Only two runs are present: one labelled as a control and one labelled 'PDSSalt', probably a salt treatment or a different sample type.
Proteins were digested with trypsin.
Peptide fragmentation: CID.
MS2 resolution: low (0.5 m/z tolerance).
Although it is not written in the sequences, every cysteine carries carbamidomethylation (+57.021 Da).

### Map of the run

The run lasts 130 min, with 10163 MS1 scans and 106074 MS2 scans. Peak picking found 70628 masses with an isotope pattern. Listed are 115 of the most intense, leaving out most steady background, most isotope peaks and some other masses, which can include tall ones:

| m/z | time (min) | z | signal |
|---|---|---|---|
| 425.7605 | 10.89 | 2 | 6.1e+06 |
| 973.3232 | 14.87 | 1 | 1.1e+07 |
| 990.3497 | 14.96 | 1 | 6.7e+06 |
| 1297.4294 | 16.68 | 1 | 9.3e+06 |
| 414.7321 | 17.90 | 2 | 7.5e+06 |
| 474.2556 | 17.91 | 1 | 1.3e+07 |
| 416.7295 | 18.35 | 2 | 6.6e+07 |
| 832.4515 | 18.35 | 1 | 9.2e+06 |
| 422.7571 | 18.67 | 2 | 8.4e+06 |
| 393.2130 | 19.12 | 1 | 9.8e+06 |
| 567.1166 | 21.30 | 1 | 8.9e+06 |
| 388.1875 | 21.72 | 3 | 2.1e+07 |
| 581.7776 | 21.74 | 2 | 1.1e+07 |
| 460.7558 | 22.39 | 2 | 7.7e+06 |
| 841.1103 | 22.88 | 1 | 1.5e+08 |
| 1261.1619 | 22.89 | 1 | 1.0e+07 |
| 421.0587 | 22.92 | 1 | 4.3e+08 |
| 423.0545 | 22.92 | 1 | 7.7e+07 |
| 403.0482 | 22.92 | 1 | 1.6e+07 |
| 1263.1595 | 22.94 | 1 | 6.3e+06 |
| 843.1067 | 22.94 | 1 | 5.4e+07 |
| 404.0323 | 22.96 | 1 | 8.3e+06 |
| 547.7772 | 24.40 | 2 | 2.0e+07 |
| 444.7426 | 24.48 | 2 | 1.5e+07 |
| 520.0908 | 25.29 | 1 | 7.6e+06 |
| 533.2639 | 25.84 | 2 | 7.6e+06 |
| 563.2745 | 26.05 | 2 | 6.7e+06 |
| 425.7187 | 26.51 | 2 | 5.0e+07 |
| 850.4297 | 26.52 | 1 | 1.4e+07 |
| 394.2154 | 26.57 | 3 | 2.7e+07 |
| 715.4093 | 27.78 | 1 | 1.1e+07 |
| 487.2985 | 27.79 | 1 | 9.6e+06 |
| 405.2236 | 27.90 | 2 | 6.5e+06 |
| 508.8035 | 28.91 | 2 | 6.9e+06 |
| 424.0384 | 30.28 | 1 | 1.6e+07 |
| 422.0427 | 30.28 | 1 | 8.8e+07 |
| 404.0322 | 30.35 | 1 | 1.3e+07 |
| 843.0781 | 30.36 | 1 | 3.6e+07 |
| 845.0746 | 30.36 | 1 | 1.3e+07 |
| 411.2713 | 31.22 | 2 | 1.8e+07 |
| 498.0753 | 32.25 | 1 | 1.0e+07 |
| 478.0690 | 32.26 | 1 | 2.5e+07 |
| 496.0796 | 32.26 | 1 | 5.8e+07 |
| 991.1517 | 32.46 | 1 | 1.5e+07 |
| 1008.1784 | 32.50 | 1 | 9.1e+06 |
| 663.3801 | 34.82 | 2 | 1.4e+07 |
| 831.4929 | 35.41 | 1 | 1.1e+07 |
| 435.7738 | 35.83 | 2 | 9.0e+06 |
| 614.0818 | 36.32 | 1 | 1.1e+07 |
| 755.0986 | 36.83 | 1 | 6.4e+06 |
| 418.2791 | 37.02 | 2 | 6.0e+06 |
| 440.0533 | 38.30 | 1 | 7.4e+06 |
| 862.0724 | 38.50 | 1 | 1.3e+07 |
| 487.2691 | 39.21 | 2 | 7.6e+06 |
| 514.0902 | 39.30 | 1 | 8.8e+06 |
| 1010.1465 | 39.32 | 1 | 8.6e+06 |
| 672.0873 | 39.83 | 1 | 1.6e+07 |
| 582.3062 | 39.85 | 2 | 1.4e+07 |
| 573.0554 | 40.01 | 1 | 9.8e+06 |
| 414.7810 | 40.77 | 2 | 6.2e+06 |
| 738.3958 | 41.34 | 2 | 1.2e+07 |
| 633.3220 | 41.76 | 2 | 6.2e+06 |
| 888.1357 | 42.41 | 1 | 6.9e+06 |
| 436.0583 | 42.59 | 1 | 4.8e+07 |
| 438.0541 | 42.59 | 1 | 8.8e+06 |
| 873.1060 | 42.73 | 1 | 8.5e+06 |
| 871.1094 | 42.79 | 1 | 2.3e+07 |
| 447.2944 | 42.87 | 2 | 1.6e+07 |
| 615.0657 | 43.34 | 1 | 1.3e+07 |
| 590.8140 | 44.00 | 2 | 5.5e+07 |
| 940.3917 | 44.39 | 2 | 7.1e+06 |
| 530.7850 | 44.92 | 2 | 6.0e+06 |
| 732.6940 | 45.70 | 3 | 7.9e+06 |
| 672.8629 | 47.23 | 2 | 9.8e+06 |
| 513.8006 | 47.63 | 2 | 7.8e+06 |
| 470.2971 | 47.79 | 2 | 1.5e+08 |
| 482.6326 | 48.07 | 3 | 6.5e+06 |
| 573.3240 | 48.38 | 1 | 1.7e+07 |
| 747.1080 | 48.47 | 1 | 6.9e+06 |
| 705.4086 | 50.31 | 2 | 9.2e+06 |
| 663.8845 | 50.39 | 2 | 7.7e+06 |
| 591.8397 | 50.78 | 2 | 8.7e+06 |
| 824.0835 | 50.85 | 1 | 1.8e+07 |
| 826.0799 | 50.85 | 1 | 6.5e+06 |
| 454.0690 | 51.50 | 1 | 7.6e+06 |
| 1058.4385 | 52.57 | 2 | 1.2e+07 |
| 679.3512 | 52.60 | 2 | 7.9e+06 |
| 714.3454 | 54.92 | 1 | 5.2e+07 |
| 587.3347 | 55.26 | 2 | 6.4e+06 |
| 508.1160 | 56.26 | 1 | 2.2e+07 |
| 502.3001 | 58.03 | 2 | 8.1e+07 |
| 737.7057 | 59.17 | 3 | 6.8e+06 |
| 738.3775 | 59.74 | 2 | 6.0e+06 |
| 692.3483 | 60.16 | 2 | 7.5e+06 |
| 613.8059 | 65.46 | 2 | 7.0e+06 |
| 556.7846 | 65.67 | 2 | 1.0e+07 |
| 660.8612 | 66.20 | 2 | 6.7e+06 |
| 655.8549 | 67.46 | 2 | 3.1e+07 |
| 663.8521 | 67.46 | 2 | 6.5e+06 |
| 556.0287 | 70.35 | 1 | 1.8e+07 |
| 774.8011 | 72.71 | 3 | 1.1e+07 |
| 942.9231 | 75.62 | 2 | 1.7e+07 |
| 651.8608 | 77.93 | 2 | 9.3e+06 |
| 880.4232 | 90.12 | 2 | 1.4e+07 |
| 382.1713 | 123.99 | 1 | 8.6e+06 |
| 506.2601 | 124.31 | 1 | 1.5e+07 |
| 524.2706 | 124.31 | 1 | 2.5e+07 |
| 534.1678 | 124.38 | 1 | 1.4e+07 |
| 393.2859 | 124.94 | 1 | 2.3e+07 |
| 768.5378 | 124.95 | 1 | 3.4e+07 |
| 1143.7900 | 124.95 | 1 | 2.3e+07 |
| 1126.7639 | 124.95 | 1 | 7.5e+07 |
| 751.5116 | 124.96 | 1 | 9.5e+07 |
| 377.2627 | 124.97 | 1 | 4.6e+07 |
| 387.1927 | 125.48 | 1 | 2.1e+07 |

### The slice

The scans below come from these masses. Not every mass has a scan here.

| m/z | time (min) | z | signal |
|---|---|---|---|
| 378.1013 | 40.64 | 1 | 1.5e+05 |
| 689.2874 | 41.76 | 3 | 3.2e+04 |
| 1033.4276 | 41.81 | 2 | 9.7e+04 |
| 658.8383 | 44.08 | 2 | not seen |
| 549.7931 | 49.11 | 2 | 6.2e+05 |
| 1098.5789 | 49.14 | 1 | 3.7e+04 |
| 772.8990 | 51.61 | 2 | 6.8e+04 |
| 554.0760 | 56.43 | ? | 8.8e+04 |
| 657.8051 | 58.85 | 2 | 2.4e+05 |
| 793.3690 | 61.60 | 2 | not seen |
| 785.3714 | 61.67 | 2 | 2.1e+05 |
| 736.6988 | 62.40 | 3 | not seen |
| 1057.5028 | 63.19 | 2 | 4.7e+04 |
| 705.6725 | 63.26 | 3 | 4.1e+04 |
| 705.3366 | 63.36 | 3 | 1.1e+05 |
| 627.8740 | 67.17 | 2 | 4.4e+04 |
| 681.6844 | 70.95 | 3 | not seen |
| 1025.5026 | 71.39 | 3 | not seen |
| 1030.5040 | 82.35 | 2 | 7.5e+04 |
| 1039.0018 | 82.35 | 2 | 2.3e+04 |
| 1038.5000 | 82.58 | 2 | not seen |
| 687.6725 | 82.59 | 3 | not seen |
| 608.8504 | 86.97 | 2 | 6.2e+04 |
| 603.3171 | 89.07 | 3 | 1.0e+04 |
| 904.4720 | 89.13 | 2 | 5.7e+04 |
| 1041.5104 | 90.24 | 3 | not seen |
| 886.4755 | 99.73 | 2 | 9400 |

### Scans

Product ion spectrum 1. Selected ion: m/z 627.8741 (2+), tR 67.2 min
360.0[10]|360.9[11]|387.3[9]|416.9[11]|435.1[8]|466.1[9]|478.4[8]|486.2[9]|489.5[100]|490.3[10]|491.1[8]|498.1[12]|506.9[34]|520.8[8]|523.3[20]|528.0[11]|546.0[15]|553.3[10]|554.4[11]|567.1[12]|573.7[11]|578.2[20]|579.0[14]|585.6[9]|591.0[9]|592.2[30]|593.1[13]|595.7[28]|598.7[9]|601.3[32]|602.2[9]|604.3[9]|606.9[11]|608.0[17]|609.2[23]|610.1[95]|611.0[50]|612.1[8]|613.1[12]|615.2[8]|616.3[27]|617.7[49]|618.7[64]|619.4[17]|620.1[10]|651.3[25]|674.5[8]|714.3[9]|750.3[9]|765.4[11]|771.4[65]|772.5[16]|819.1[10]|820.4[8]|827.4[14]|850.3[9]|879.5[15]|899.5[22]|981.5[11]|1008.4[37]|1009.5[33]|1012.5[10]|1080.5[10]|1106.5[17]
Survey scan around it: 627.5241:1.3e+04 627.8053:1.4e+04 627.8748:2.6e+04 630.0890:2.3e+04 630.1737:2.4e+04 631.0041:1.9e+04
Match: EILQGLDVIVR, probability 0.99
Labelled peaks: 387.3 [y3], 466.1 [b4-H2O], 486.2 [y4], 506.9 [y9++], 523.3 [b5-H2O], 601.3 [y5], 602.2 [y5 M+1], 618.7 [p-H2O++], 714.3 [y6], 771.4 [y7], 772.5 [y7 M+1], 850.3 [b8-H2O], 899.5 [y8], 981.5 [b9], 1012.5 [y9], 1080.5 [b10]

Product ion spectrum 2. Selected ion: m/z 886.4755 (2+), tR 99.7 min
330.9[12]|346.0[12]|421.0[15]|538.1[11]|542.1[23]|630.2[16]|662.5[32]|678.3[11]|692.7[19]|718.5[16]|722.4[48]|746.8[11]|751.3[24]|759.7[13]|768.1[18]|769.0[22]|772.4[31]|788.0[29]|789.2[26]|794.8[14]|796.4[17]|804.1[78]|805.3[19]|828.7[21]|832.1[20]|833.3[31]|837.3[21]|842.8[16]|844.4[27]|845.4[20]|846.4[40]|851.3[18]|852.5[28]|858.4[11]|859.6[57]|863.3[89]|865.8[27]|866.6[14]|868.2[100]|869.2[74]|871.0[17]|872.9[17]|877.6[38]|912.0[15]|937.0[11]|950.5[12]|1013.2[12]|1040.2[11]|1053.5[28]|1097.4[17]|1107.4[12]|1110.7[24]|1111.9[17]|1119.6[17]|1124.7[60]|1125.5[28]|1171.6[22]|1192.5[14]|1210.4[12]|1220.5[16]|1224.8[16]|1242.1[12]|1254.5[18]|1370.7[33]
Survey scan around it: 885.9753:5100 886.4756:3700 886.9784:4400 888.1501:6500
Match: LASDFLADYIFLAVGR as its M+1 isotope, probability 0.35
Labelled peaks: 662.5 [y6], 718.5 [b7], 833.3 [b8], 1053.5 [y9], 1124.7 [y10]

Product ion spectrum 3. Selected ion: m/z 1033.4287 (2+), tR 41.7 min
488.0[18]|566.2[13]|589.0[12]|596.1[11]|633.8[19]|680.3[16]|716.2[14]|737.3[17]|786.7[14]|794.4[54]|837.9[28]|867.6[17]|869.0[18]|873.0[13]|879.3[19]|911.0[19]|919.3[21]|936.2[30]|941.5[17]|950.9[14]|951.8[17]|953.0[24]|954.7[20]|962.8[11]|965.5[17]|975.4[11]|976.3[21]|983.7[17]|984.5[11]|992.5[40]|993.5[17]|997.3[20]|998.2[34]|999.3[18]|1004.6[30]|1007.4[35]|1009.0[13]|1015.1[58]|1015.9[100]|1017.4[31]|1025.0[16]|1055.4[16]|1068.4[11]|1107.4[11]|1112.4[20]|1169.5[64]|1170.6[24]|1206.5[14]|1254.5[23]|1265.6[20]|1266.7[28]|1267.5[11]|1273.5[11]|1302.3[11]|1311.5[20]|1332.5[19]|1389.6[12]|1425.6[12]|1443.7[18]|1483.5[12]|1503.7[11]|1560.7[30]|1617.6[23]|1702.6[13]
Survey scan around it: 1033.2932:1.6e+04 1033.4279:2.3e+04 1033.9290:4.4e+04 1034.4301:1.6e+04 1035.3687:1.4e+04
Match: GGGGYGGGGGGYGGGGFGGGGGYGGGR, probability 0.99
Labelled peaks: 488.0 [b7-H2O], 566.2 [y6], 680.3 [y8], 716.2 [b11-H2O], 737.3 [y9], 794.4 [y10], 837.9 [y22++], 879.3 [b12-H2O], 919.3 [y23++], 936.2 [b13-H2O], 941.5 [y11], 976.3 [y25++], 998.2 [y12], 999.3 [y12 M+1], 1055.4 [y13], 1068.4 [b15], 1107.4 [b16-H2O], 1112.4 [y14], 1169.5 [y15], 1170.6 [y15 M+1], 1254.5 [b17-H2O], 1311.5 [b18-H2O], 1332.5 [y16], 1389.6 [y17], 1425.6 [b20-H2O], 1443.7 [b20], 1503.7 [y19], 1560.7 [y20], 1617.6 [y21], 1702.6 [b23-H2O]

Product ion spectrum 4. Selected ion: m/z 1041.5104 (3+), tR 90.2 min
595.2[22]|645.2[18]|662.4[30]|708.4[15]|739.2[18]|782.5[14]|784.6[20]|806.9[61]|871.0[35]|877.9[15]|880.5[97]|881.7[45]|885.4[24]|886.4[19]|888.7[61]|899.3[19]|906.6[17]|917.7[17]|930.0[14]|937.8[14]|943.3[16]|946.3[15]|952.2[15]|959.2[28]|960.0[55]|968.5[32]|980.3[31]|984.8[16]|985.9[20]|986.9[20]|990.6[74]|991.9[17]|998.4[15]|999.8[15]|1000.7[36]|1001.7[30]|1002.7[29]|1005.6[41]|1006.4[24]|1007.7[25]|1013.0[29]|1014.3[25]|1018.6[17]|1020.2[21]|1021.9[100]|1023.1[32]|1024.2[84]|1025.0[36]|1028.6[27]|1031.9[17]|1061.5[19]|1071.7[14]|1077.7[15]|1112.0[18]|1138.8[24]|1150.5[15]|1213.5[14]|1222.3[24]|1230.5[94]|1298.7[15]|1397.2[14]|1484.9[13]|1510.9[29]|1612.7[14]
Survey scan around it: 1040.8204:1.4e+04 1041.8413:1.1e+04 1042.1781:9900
Match: unknown

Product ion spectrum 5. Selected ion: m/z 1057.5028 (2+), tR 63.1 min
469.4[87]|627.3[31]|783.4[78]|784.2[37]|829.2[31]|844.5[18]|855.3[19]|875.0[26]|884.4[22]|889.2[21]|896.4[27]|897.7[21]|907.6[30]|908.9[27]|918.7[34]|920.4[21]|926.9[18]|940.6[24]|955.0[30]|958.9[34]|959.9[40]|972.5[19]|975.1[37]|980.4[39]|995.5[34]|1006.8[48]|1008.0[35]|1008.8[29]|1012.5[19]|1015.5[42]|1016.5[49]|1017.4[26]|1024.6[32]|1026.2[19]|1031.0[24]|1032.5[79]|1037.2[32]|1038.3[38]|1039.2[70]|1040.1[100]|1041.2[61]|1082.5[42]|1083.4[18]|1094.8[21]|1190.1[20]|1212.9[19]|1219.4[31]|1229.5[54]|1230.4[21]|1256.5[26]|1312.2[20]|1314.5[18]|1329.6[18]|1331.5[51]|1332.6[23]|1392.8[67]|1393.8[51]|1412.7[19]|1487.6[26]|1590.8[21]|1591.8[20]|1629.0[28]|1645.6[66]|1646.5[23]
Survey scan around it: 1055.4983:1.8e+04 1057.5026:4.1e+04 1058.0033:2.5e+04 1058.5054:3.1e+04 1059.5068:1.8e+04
Match: NYMNAQYFGEIGVGTPPQK, probability 0.99
Labelled peaks: 469.4 [y4], 627.3 [y6], 783.4 [y8], 784.2 [y8 M+1], 844.5 [y16-H2O++], 896.4 [y9], 1032.5 [b8], 1082.5 [y11], 1083.4 [y11 M+1], 1229.5 [y12], 1230.4 [y12 M+1], 1314.5 [b11-NH3], 1331.5 [b11], 1332.6 [b11 M+1], 1392.8 [y13], 1393.8 [y13 M+1], 1487.6 [b13], 1645.6 [b15], 1646.5 [b15 M+1]

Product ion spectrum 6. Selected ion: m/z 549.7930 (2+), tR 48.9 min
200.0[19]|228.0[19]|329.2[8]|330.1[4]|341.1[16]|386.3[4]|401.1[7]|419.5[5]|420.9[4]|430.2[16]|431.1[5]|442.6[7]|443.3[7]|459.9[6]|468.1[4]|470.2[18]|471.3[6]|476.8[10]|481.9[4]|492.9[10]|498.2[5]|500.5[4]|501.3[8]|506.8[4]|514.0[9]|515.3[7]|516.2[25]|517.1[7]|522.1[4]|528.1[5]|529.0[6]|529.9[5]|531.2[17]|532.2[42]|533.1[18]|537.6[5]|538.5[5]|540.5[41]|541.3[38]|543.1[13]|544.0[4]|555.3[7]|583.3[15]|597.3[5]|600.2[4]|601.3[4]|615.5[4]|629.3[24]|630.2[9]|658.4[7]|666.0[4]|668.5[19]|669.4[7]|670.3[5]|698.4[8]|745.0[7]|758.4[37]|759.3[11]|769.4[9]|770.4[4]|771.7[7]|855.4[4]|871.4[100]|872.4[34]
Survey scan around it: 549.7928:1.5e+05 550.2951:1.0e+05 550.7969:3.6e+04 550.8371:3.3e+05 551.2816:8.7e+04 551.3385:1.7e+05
Match: NILEIDPER, probability 0.99
Labelled peaks: 200.0 [a2], 228.0 [b2], 341.1 [b3], 401.1 [y3], 470.2 [b4], 471.3 [b4 M+1], 492.9 [y8++], 498.2 [y4-H2O], 516.2 [y4], 517.1 [y4 M+1], 540.5 [p-H2O++], 555.3 [a5], 583.3 [b5], 629.3 [y5], 630.2 [y5 M+1], 698.4 [b6], 758.4 [y6], 759.3 [y6 M+1], 871.4 [y7], 872.4 [y7 M+1]

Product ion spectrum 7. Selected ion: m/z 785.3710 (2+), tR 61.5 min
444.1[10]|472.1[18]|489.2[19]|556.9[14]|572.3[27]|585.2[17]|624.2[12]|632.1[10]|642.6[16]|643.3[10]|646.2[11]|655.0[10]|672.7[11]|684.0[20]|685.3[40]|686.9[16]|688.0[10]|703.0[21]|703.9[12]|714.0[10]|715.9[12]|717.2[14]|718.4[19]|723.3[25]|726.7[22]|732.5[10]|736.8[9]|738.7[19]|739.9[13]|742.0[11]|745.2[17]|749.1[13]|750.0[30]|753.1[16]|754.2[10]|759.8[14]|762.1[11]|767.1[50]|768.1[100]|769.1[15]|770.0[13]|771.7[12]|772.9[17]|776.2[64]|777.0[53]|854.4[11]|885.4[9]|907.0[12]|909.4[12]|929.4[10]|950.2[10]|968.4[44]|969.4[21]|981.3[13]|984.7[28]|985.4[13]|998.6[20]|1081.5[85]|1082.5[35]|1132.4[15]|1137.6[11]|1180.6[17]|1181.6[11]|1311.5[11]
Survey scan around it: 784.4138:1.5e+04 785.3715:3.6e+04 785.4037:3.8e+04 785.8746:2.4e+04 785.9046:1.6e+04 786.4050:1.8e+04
Match: SGNMVINTEWGSFK, probability 0.99
Labelled peaks: 472.1 [b5-NH3], 489.2 [b5], 585.2 [b6-NH3], 624.2 [y5], 742.0 [y13++], 776.2 [p-H2O++], 854.4 [y7], 929.4 [b9-NH3], 968.4 [y8], 969.4 [y8 M+1], 1081.5 [y9], 1082.5 [y9 M+1], 1132.4 [b10], 1180.6 [y10], 1181.6 [y10 M+1], 1311.5 [y11]

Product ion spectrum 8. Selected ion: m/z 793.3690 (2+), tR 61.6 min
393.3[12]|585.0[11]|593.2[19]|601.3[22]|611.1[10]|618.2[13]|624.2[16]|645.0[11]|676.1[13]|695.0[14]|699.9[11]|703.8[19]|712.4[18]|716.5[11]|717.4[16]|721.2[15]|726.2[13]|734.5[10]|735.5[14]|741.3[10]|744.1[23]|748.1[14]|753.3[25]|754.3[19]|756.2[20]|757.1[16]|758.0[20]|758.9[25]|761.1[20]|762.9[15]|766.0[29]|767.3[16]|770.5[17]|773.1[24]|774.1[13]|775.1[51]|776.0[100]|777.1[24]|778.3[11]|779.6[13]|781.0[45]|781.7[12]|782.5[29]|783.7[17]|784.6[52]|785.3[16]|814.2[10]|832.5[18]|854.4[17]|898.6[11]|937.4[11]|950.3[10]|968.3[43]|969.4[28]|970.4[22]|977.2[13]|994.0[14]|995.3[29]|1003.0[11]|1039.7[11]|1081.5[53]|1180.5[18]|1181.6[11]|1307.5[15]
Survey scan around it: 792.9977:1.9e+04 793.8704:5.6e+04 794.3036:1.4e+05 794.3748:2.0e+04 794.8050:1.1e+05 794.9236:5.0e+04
Compared with scan 7, this peptide measures about 16.00 Da heavier. Shared peaks include scan 7's y5, y7, y8, y9 and y10.
Match: SGNM[Oxidation]VINTEWGSFK, probability 0.99
Labelled peaks: 601.3 [b6-NH3], 618.2 [b6], 624.2 [y5], 753.3 [y6], 784.6 [p-H2O++], 854.4 [y7], 968.3 [y8], 969.4 [y8 M+1], 1081.5 [y9], 1180.5 [y10], 1181.6 [y10 M+1]

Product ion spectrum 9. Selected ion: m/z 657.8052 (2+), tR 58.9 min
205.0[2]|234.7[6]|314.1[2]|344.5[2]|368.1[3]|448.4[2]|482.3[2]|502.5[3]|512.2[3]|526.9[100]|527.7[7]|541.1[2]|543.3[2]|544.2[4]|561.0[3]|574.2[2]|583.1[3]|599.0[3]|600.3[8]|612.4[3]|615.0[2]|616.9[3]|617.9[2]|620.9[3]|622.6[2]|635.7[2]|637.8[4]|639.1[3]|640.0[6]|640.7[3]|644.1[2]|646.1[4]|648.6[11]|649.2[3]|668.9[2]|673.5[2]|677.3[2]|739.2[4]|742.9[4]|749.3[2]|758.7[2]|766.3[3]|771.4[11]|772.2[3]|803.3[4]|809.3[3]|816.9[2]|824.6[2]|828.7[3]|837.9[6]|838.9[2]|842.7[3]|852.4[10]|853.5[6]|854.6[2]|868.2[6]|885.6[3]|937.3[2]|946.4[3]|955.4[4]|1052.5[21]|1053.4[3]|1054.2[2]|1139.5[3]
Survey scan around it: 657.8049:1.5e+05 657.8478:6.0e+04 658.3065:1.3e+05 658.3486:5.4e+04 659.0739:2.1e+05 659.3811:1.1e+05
Match: DFPLACYSVDK, probability 0.99
Labelled peaks: 448.4 [y4], 526.9 [y9++], 544.2 [b5], 600.3 [y10++], 648.6 [p-H2O++], 771.4 [y6], 955.4 [y8], 1052.5 [y9]

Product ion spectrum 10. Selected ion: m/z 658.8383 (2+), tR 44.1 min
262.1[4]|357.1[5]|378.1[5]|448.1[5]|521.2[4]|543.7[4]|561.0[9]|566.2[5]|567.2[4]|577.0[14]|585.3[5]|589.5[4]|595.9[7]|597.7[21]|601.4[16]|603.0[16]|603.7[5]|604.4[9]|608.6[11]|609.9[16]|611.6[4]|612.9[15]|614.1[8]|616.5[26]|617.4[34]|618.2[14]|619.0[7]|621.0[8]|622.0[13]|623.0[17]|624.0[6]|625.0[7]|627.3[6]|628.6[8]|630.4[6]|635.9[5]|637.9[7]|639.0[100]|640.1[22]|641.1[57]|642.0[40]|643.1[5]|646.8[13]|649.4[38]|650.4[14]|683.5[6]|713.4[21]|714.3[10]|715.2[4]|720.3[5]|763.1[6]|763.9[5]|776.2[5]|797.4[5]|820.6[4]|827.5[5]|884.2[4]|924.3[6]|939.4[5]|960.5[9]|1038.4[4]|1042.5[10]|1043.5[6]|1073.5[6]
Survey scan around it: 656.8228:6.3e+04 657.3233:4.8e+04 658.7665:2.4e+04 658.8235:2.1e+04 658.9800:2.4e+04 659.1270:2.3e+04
Match: LCSELPENVVR as its M+1 isotope, probability 0.35
Labelled peaks: 585.3 [b5-H2O], 616.5 [y5], 649.4 [p-H2O++], 713.4 [y6], 714.3 [y6 M+1], 1042.5 [y9 or b9]

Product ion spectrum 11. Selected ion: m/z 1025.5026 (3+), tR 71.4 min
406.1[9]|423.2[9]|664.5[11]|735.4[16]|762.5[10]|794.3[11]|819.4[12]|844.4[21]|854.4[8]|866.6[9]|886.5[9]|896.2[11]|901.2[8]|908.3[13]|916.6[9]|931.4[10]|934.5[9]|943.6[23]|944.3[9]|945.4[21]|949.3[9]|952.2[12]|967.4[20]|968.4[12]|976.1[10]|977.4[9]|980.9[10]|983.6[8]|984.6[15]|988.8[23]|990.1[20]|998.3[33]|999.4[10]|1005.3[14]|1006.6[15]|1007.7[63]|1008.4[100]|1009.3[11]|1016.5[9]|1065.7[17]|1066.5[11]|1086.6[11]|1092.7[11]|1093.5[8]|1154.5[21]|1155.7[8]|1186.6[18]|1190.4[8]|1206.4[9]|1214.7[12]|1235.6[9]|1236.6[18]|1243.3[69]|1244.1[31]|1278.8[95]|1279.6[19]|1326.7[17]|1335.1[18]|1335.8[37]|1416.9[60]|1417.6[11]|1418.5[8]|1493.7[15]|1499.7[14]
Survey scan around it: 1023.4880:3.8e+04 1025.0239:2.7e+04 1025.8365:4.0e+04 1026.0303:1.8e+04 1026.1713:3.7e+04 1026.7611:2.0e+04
Match: NQYLAGDEFTLADLSHLPASHYIAGSQR, probability 0.90
Labelled peaks: 406.1 [b3], 762.5 [y14++ or b7], 794.3 [y7], 931.4 [y8], 984.6 [b18-H2O++], 1092.7 [y20++], 1186.6 [y11], 1214.7 [y22++], 1235.6 [b11-NH3], 1243.3 [y23++], 1278.8 [y24++], 1416.9 [y26++]

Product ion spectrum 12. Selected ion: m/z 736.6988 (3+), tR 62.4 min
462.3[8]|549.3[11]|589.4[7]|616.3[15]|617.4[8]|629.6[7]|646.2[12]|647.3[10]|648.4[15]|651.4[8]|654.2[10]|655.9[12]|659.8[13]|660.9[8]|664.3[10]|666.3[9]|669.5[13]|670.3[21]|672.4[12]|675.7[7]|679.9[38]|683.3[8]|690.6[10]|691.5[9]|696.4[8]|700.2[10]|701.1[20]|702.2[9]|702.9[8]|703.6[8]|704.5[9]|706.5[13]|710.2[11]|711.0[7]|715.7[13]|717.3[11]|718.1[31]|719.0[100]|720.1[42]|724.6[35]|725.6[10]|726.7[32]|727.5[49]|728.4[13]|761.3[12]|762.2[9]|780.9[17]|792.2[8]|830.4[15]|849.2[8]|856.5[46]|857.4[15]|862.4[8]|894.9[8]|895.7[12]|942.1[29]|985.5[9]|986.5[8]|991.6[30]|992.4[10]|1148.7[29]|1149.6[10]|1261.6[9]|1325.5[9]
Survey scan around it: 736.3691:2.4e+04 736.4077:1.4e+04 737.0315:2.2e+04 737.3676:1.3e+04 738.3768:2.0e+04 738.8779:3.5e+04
Match: LLVWDRNEEYELVEGSEK, probability 0.99
Labelled peaks: 549.3 [y5], 648.4 [y6], 659.8 [b10++], 724.6 [b11++], 761.3 [y7], 780.9 [b12++], 830.4 [b13++], 849.2 [y14++], 894.9 [b14++], 942.1 [y15++], 991.6 [y16++]

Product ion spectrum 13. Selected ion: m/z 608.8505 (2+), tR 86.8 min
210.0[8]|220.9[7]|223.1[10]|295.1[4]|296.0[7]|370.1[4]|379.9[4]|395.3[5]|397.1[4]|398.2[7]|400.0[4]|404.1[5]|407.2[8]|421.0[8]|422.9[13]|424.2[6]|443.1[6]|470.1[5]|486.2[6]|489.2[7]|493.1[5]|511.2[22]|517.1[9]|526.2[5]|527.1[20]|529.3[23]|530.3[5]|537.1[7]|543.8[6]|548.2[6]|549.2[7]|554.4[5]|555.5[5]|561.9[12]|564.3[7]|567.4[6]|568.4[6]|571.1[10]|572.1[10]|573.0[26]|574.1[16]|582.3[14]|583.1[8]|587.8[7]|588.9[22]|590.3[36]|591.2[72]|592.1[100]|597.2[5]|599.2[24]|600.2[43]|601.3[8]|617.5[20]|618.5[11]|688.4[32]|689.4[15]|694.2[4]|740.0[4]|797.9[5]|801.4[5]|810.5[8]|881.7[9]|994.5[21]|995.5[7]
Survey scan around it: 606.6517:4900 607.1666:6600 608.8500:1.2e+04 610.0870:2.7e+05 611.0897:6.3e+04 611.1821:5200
Match: GSLGTIAPIAIGF, probability 0.99
Labelled peaks: 223.1 [y2], 398.2 [b5-H2O], 407.2 [y4], 511.2 [b6-H2O], 529.3 [b6], 530.3 [b6 M+1], 582.3 [b7-H2O], 617.5 [y6], 618.5 [y6 M+1], 688.4 [y7], 689.4 [y7 M+1], 801.4 [y8], 810.5 [b9], 994.5 [b11], 995.5 [b11 M+1]

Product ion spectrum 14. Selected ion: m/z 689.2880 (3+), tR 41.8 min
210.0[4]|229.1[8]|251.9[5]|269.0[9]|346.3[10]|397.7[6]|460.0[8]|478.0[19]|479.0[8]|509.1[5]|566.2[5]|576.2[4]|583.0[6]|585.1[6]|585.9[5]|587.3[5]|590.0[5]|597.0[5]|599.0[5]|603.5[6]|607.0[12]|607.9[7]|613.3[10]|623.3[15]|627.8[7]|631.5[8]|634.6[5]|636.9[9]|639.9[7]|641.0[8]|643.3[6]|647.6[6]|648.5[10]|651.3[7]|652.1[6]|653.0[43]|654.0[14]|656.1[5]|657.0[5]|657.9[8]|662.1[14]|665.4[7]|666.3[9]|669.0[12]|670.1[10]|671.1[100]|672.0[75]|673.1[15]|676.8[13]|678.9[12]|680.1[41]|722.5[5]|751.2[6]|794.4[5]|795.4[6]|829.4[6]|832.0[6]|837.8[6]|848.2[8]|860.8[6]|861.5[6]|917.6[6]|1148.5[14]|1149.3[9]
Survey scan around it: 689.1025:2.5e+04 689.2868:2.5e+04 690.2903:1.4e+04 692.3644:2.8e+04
The same neutral mass as scan 3, at another charge and at about the same time. Recurring here: scan 3's y6, y8, y10 and y22++.
Match: GGGGYGGGGGGYGGGGFGGGGGYGGGR, probability 0.90
Labelled peaks: 229.1 [b4], 346.3 [y4], 397.7 [y10++], 478.0 [b13++], 566.2 [y6], 623.3 [y7], 627.8 [b17-H2O++], 636.9 [b17++], 665.4 [b18++], 680.1 [y8], 722.5 [b20++], 794.4 [y10], 837.8 [y22++]

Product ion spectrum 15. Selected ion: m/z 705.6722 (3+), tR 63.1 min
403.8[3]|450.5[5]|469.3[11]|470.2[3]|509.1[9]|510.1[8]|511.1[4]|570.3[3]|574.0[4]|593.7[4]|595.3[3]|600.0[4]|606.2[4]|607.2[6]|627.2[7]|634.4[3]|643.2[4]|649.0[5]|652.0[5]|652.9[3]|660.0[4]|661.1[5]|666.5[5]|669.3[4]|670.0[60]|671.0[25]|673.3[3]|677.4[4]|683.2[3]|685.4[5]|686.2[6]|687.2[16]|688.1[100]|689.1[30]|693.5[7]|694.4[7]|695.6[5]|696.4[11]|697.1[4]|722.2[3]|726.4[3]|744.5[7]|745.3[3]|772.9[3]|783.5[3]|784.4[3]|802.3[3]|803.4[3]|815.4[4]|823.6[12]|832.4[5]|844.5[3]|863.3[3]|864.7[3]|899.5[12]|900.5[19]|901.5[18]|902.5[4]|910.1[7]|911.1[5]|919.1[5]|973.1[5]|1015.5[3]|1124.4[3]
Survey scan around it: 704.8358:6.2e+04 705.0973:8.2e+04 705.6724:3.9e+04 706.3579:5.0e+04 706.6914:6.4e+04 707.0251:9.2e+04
Match: NYMNAQYFGEIGVGTPPQK as its M+1 isotope, probability 0.90
Labelled peaks: 469.3 [y4], 470.2 [y4 M+1], 570.3 [y5], 627.2 [y6], 688.1 [y13-H2O++], 722.2 [b6], 726.4 [y7], 783.5 [y8], 823.6 [b15++], 919.1 [y17++]

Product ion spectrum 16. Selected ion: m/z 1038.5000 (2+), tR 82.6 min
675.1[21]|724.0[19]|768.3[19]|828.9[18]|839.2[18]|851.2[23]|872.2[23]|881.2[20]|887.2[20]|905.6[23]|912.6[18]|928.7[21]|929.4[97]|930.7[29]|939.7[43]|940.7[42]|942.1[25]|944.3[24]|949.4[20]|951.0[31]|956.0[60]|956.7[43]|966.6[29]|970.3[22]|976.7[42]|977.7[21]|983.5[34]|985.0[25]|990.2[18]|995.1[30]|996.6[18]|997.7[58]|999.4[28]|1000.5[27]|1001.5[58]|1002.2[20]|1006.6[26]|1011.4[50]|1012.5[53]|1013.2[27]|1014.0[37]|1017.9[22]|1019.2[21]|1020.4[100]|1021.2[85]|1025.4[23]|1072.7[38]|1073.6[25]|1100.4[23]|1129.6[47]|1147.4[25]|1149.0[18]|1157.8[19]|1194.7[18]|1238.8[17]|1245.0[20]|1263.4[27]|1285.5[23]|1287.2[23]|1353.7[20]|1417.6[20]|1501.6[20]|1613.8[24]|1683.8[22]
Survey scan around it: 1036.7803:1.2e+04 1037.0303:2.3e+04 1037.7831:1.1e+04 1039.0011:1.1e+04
Match: DLM[Oxidation]AASWNELPGSLVEEAK, probability 0.90
Labelled peaks: 851.2 [y16++], 887.2 [b8-H2O], 905.6 [b8], 912.6 [y9-NH3], 929.4 [y9], 1129.6 [b10-H2O], 1147.4 [b10], 1285.5 [y12], 1501.6 [b14], 1683.8 [y16-NH3]

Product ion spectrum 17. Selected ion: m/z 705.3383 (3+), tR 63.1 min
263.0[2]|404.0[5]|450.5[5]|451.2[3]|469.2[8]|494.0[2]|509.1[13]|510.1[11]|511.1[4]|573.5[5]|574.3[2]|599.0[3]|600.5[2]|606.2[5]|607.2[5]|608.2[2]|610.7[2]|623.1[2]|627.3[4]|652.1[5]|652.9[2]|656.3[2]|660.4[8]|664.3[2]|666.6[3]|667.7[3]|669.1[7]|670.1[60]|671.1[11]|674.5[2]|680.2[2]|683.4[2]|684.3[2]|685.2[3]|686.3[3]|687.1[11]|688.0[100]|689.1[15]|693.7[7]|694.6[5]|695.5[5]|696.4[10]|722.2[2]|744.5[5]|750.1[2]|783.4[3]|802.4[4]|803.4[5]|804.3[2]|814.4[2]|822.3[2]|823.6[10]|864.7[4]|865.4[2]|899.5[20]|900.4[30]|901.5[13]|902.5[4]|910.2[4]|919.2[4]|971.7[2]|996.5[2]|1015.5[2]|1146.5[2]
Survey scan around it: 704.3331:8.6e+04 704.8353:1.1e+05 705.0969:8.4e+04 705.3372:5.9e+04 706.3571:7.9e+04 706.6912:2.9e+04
Same neutral mass as scan 5, in a different charge state and at about the same time. Recurring here: scan 5's y4, y6 and y8.
Match: NYMNAQYFGEIGVGTPPQK, probability 0.90
Labelled peaks: 469.2 [y4], 627.3 [y6], 688.0 [y13-H2O++], 722.2 [b6], 744.5 [b13++], 783.4 [y8], 823.6 [b15++], 919.2 [y17++]

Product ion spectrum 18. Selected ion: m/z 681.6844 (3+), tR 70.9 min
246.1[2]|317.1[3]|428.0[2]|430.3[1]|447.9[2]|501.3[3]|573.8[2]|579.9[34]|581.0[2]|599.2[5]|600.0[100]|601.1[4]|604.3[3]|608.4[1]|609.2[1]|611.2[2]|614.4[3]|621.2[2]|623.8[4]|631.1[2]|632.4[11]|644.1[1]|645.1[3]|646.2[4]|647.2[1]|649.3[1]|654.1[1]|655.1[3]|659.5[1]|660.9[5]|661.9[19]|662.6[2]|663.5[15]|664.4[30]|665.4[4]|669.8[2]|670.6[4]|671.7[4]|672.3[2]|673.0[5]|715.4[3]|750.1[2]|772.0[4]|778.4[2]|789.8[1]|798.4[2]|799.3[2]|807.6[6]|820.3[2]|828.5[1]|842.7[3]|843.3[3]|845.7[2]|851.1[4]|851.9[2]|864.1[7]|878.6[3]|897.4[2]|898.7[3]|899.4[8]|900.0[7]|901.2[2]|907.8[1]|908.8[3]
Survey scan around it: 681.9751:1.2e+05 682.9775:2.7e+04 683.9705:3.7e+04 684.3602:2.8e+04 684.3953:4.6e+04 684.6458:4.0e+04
Match: LEAACPGVVSCADVLALAAR, probability 0.99
Labelled peaks: 317.1 [y3], 501.3 [y5], 673.0 [y13++], 715.4 [b14++], 772.0 [b15++], 864.1 [b17++], 897.4 [b9]

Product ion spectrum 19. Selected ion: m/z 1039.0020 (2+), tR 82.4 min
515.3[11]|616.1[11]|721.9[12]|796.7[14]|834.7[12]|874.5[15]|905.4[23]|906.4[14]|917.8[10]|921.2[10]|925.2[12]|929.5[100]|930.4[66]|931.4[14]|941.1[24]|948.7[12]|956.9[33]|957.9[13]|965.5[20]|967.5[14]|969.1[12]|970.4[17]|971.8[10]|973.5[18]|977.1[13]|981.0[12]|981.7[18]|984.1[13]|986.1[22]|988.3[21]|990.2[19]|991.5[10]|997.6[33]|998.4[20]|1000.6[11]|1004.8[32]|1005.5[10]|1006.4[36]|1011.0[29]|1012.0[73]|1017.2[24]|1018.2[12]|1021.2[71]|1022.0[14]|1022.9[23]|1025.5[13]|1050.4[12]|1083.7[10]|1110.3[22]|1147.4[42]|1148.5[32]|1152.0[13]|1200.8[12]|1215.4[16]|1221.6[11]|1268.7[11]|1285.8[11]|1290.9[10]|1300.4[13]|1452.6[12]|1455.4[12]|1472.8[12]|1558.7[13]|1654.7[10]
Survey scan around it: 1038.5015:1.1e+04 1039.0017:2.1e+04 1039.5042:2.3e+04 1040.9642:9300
Match: DLM[Oxidation]AASWNELPGSLVEEAK as its M+1 isotope, probability 0.55
Labelled peaks: 905.4 [b8], 906.4 [b8 M+1], 929.5 [y9], 930.4 [y9 M+1], 981.0 [y18++], 1025.5 [y10-NH3], 1147.4 [b10], 1148.5 [b10 M+1], 1268.7 [y12-NH3], 1285.8 [y12], 1558.7 [y14]

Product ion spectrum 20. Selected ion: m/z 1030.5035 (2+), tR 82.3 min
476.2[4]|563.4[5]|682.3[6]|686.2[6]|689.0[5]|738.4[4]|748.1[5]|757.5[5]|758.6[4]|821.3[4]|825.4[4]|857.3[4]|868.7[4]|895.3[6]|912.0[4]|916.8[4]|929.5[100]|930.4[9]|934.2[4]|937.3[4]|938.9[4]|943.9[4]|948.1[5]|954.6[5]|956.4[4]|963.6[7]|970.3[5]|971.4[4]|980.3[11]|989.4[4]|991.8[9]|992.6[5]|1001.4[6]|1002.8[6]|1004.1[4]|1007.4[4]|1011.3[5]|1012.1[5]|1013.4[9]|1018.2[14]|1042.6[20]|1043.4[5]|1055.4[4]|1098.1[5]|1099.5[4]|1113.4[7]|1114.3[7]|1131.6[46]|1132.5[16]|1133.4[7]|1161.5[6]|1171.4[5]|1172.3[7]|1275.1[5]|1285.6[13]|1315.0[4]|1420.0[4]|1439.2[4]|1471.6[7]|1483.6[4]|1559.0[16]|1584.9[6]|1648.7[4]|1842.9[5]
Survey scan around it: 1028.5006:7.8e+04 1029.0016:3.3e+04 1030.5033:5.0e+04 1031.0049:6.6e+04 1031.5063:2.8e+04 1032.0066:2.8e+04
Match: DLMAASWNELPGSLVEEAK, probability 0.99
Labelled peaks: 476.2 [y4], 929.5 [y9], 930.4 [y9 M+1], 1001.4 [b9-NH3], 1018.2 [b9], 1042.6 [y10], 1043.4 [y10 M+1], 1113.4 [b10-H2O], 1114.3 [b10-NH3], 1131.6 [b10], 1132.5 [b10 M+1], 1285.6 [y12 or b12], 1471.6 [y13], 1559.0 [y14], 1584.9 [b15], 1842.9 [b17]

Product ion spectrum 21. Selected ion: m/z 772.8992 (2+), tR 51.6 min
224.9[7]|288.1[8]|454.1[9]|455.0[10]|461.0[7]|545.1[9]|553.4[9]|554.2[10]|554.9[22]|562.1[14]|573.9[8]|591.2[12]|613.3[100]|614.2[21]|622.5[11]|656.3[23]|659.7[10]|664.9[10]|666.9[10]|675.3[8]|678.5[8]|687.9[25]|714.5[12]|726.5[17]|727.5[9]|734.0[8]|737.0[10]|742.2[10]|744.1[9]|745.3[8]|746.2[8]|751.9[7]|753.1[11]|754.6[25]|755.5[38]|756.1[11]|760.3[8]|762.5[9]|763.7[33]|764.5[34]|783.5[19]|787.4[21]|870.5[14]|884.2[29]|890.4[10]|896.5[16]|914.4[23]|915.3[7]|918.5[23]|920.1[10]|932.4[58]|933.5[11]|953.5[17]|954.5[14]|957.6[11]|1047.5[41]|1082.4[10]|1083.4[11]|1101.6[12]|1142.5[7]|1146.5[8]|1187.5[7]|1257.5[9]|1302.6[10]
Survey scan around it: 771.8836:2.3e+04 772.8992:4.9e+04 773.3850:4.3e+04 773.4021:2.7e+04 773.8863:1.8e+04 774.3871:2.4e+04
Match: AVSGEGSSSGLPIDLR, probability 0.99
Labelled peaks: 288.1 [y2], 613.3 [y5], 614.2 [y5 M+1], 675.3 [b8], 687.9 [y14++], 726.5 [y6], 727.5 [y6 M+1], 762.5 [b9], 763.7 [p-H2O++], 783.5 [y7], 870.5 [y8], 914.4 [b11-H2O], 915.3 [b11-H2O M+1], 932.4 [b11], 933.5 [b11 M+1], 957.6 [y9], 1101.6 [y11], 1142.5 [b13], 1257.5 [b14]

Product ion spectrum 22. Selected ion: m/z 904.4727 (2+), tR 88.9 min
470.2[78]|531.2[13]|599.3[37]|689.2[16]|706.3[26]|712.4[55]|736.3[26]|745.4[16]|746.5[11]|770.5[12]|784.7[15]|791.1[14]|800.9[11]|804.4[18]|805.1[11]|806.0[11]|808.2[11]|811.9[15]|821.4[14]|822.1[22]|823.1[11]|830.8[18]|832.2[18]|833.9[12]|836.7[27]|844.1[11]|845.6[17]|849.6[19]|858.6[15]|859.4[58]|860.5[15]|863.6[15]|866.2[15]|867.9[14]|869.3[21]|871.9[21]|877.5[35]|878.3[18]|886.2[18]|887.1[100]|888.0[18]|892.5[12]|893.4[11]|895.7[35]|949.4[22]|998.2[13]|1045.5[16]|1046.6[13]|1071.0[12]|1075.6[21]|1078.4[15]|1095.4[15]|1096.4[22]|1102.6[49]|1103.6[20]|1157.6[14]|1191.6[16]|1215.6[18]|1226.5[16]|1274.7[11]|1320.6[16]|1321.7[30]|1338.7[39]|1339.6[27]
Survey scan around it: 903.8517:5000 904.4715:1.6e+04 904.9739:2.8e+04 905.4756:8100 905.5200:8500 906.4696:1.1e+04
Match: SIDYNLGWFLEPVVR, probability 0.99
Labelled peaks: 470.2 [y4], 599.3 [y5], 689.2 [b6-NH3], 706.3 [b6], 712.4 [y6], 804.4 [y13++], 859.4 [y7], 860.5 [y7 M+1], 895.7 [p-H2O++], 949.4 [b8], 1045.5 [y8], 1046.6 [y8 M+1], 1078.4 [b9-H2O], 1096.4 [b9], 1102.6 [y9], 1103.6 [y9 M+1], 1191.6 [b10-H2O], 1215.6 [y10], 1320.6 [b11-H2O], 1338.7 [b11], 1339.6 [b11 M+1]

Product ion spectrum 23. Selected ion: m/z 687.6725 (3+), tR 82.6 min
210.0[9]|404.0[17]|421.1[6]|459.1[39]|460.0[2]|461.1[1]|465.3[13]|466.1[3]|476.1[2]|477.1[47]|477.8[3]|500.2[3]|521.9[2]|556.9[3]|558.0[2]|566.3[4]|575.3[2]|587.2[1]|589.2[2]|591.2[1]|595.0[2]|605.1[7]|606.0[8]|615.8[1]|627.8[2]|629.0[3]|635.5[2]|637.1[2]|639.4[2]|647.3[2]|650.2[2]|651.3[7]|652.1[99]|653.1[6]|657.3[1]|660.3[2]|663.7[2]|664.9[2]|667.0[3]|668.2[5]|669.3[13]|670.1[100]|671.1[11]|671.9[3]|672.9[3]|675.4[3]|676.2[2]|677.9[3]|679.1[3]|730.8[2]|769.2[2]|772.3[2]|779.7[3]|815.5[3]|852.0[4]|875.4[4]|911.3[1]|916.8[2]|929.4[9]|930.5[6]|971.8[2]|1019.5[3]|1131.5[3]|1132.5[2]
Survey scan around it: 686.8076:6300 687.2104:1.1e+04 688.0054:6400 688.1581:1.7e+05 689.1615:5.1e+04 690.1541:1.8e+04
Match: DLMAASWNELPGSLVEEAK as its M+1 isotope, probability 0.75
Labelled peaks: 459.1 [y4-NH3], 460.0 [y4-NH3 M+1], 465.3 [y9++], 476.1 [y4], 566.3 [b10++], 677.9 [b13-H2O++], 929.4 [y9], 930.5 [y9 M+1], 1131.5 [b10], 1132.5 [b10 M+1]

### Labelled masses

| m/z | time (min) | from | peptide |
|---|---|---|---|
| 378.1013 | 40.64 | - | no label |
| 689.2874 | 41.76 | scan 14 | GGGGYGGGGGGYGGGGFGGGGGYGGGR |
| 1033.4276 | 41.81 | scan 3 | GGGGYGGGGGGYGGGGFGGGGGYGGGR |
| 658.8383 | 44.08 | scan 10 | LCSELPENVVR as its M+1 isotope (only a guess) |
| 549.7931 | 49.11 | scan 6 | NILEIDPER |
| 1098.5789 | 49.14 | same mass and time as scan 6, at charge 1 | NILEIDPER |
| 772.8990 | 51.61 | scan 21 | AVSGEGSSSGLPIDLR |
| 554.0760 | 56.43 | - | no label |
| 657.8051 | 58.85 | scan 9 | DFPLACYSVDK |
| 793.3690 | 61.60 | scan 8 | SGNM[Oxidation]VINTEWGSFK |
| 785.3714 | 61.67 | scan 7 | SGNMVINTEWGSFK |
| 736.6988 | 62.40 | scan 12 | LLVWDRNEEYELVEGSEK |
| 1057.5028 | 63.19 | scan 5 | NYMNAQYFGEIGVGTPPQK |
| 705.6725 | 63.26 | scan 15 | NYMNAQYFGEIGVGTPPQK as its M+1 isotope |
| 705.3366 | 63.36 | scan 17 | NYMNAQYFGEIGVGTPPQK |
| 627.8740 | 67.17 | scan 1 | EILQGLDVIVR |
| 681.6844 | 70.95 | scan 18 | LEAACPGVVSCADVLALAAR |
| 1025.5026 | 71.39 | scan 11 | NQYLAGDEFTLADLSHLPASHYIAGSQR |
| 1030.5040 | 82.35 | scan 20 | DLMAASWNELPGSLVEEAK |
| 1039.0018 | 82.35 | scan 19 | DLM[Oxidation]AASWNELPGSLVEEAK as its M+1 isotope (uncertain) |
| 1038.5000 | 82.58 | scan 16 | DLM[Oxidation]AASWNELPGSLVEEAK |
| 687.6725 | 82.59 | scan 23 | DLMAASWNELPGSLVEEAK as its M+1 isotope (uncertain) |
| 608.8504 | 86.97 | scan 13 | GSLGTIAPIAIGF |
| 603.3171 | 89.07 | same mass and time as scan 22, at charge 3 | SIDYNLGWFLEPVVR |
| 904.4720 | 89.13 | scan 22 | SIDYNLGWFLEPVVR |
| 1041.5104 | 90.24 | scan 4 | no label |
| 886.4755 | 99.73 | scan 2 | LASDFLADYIFLAVGR as its M+1 isotope (only a guess) |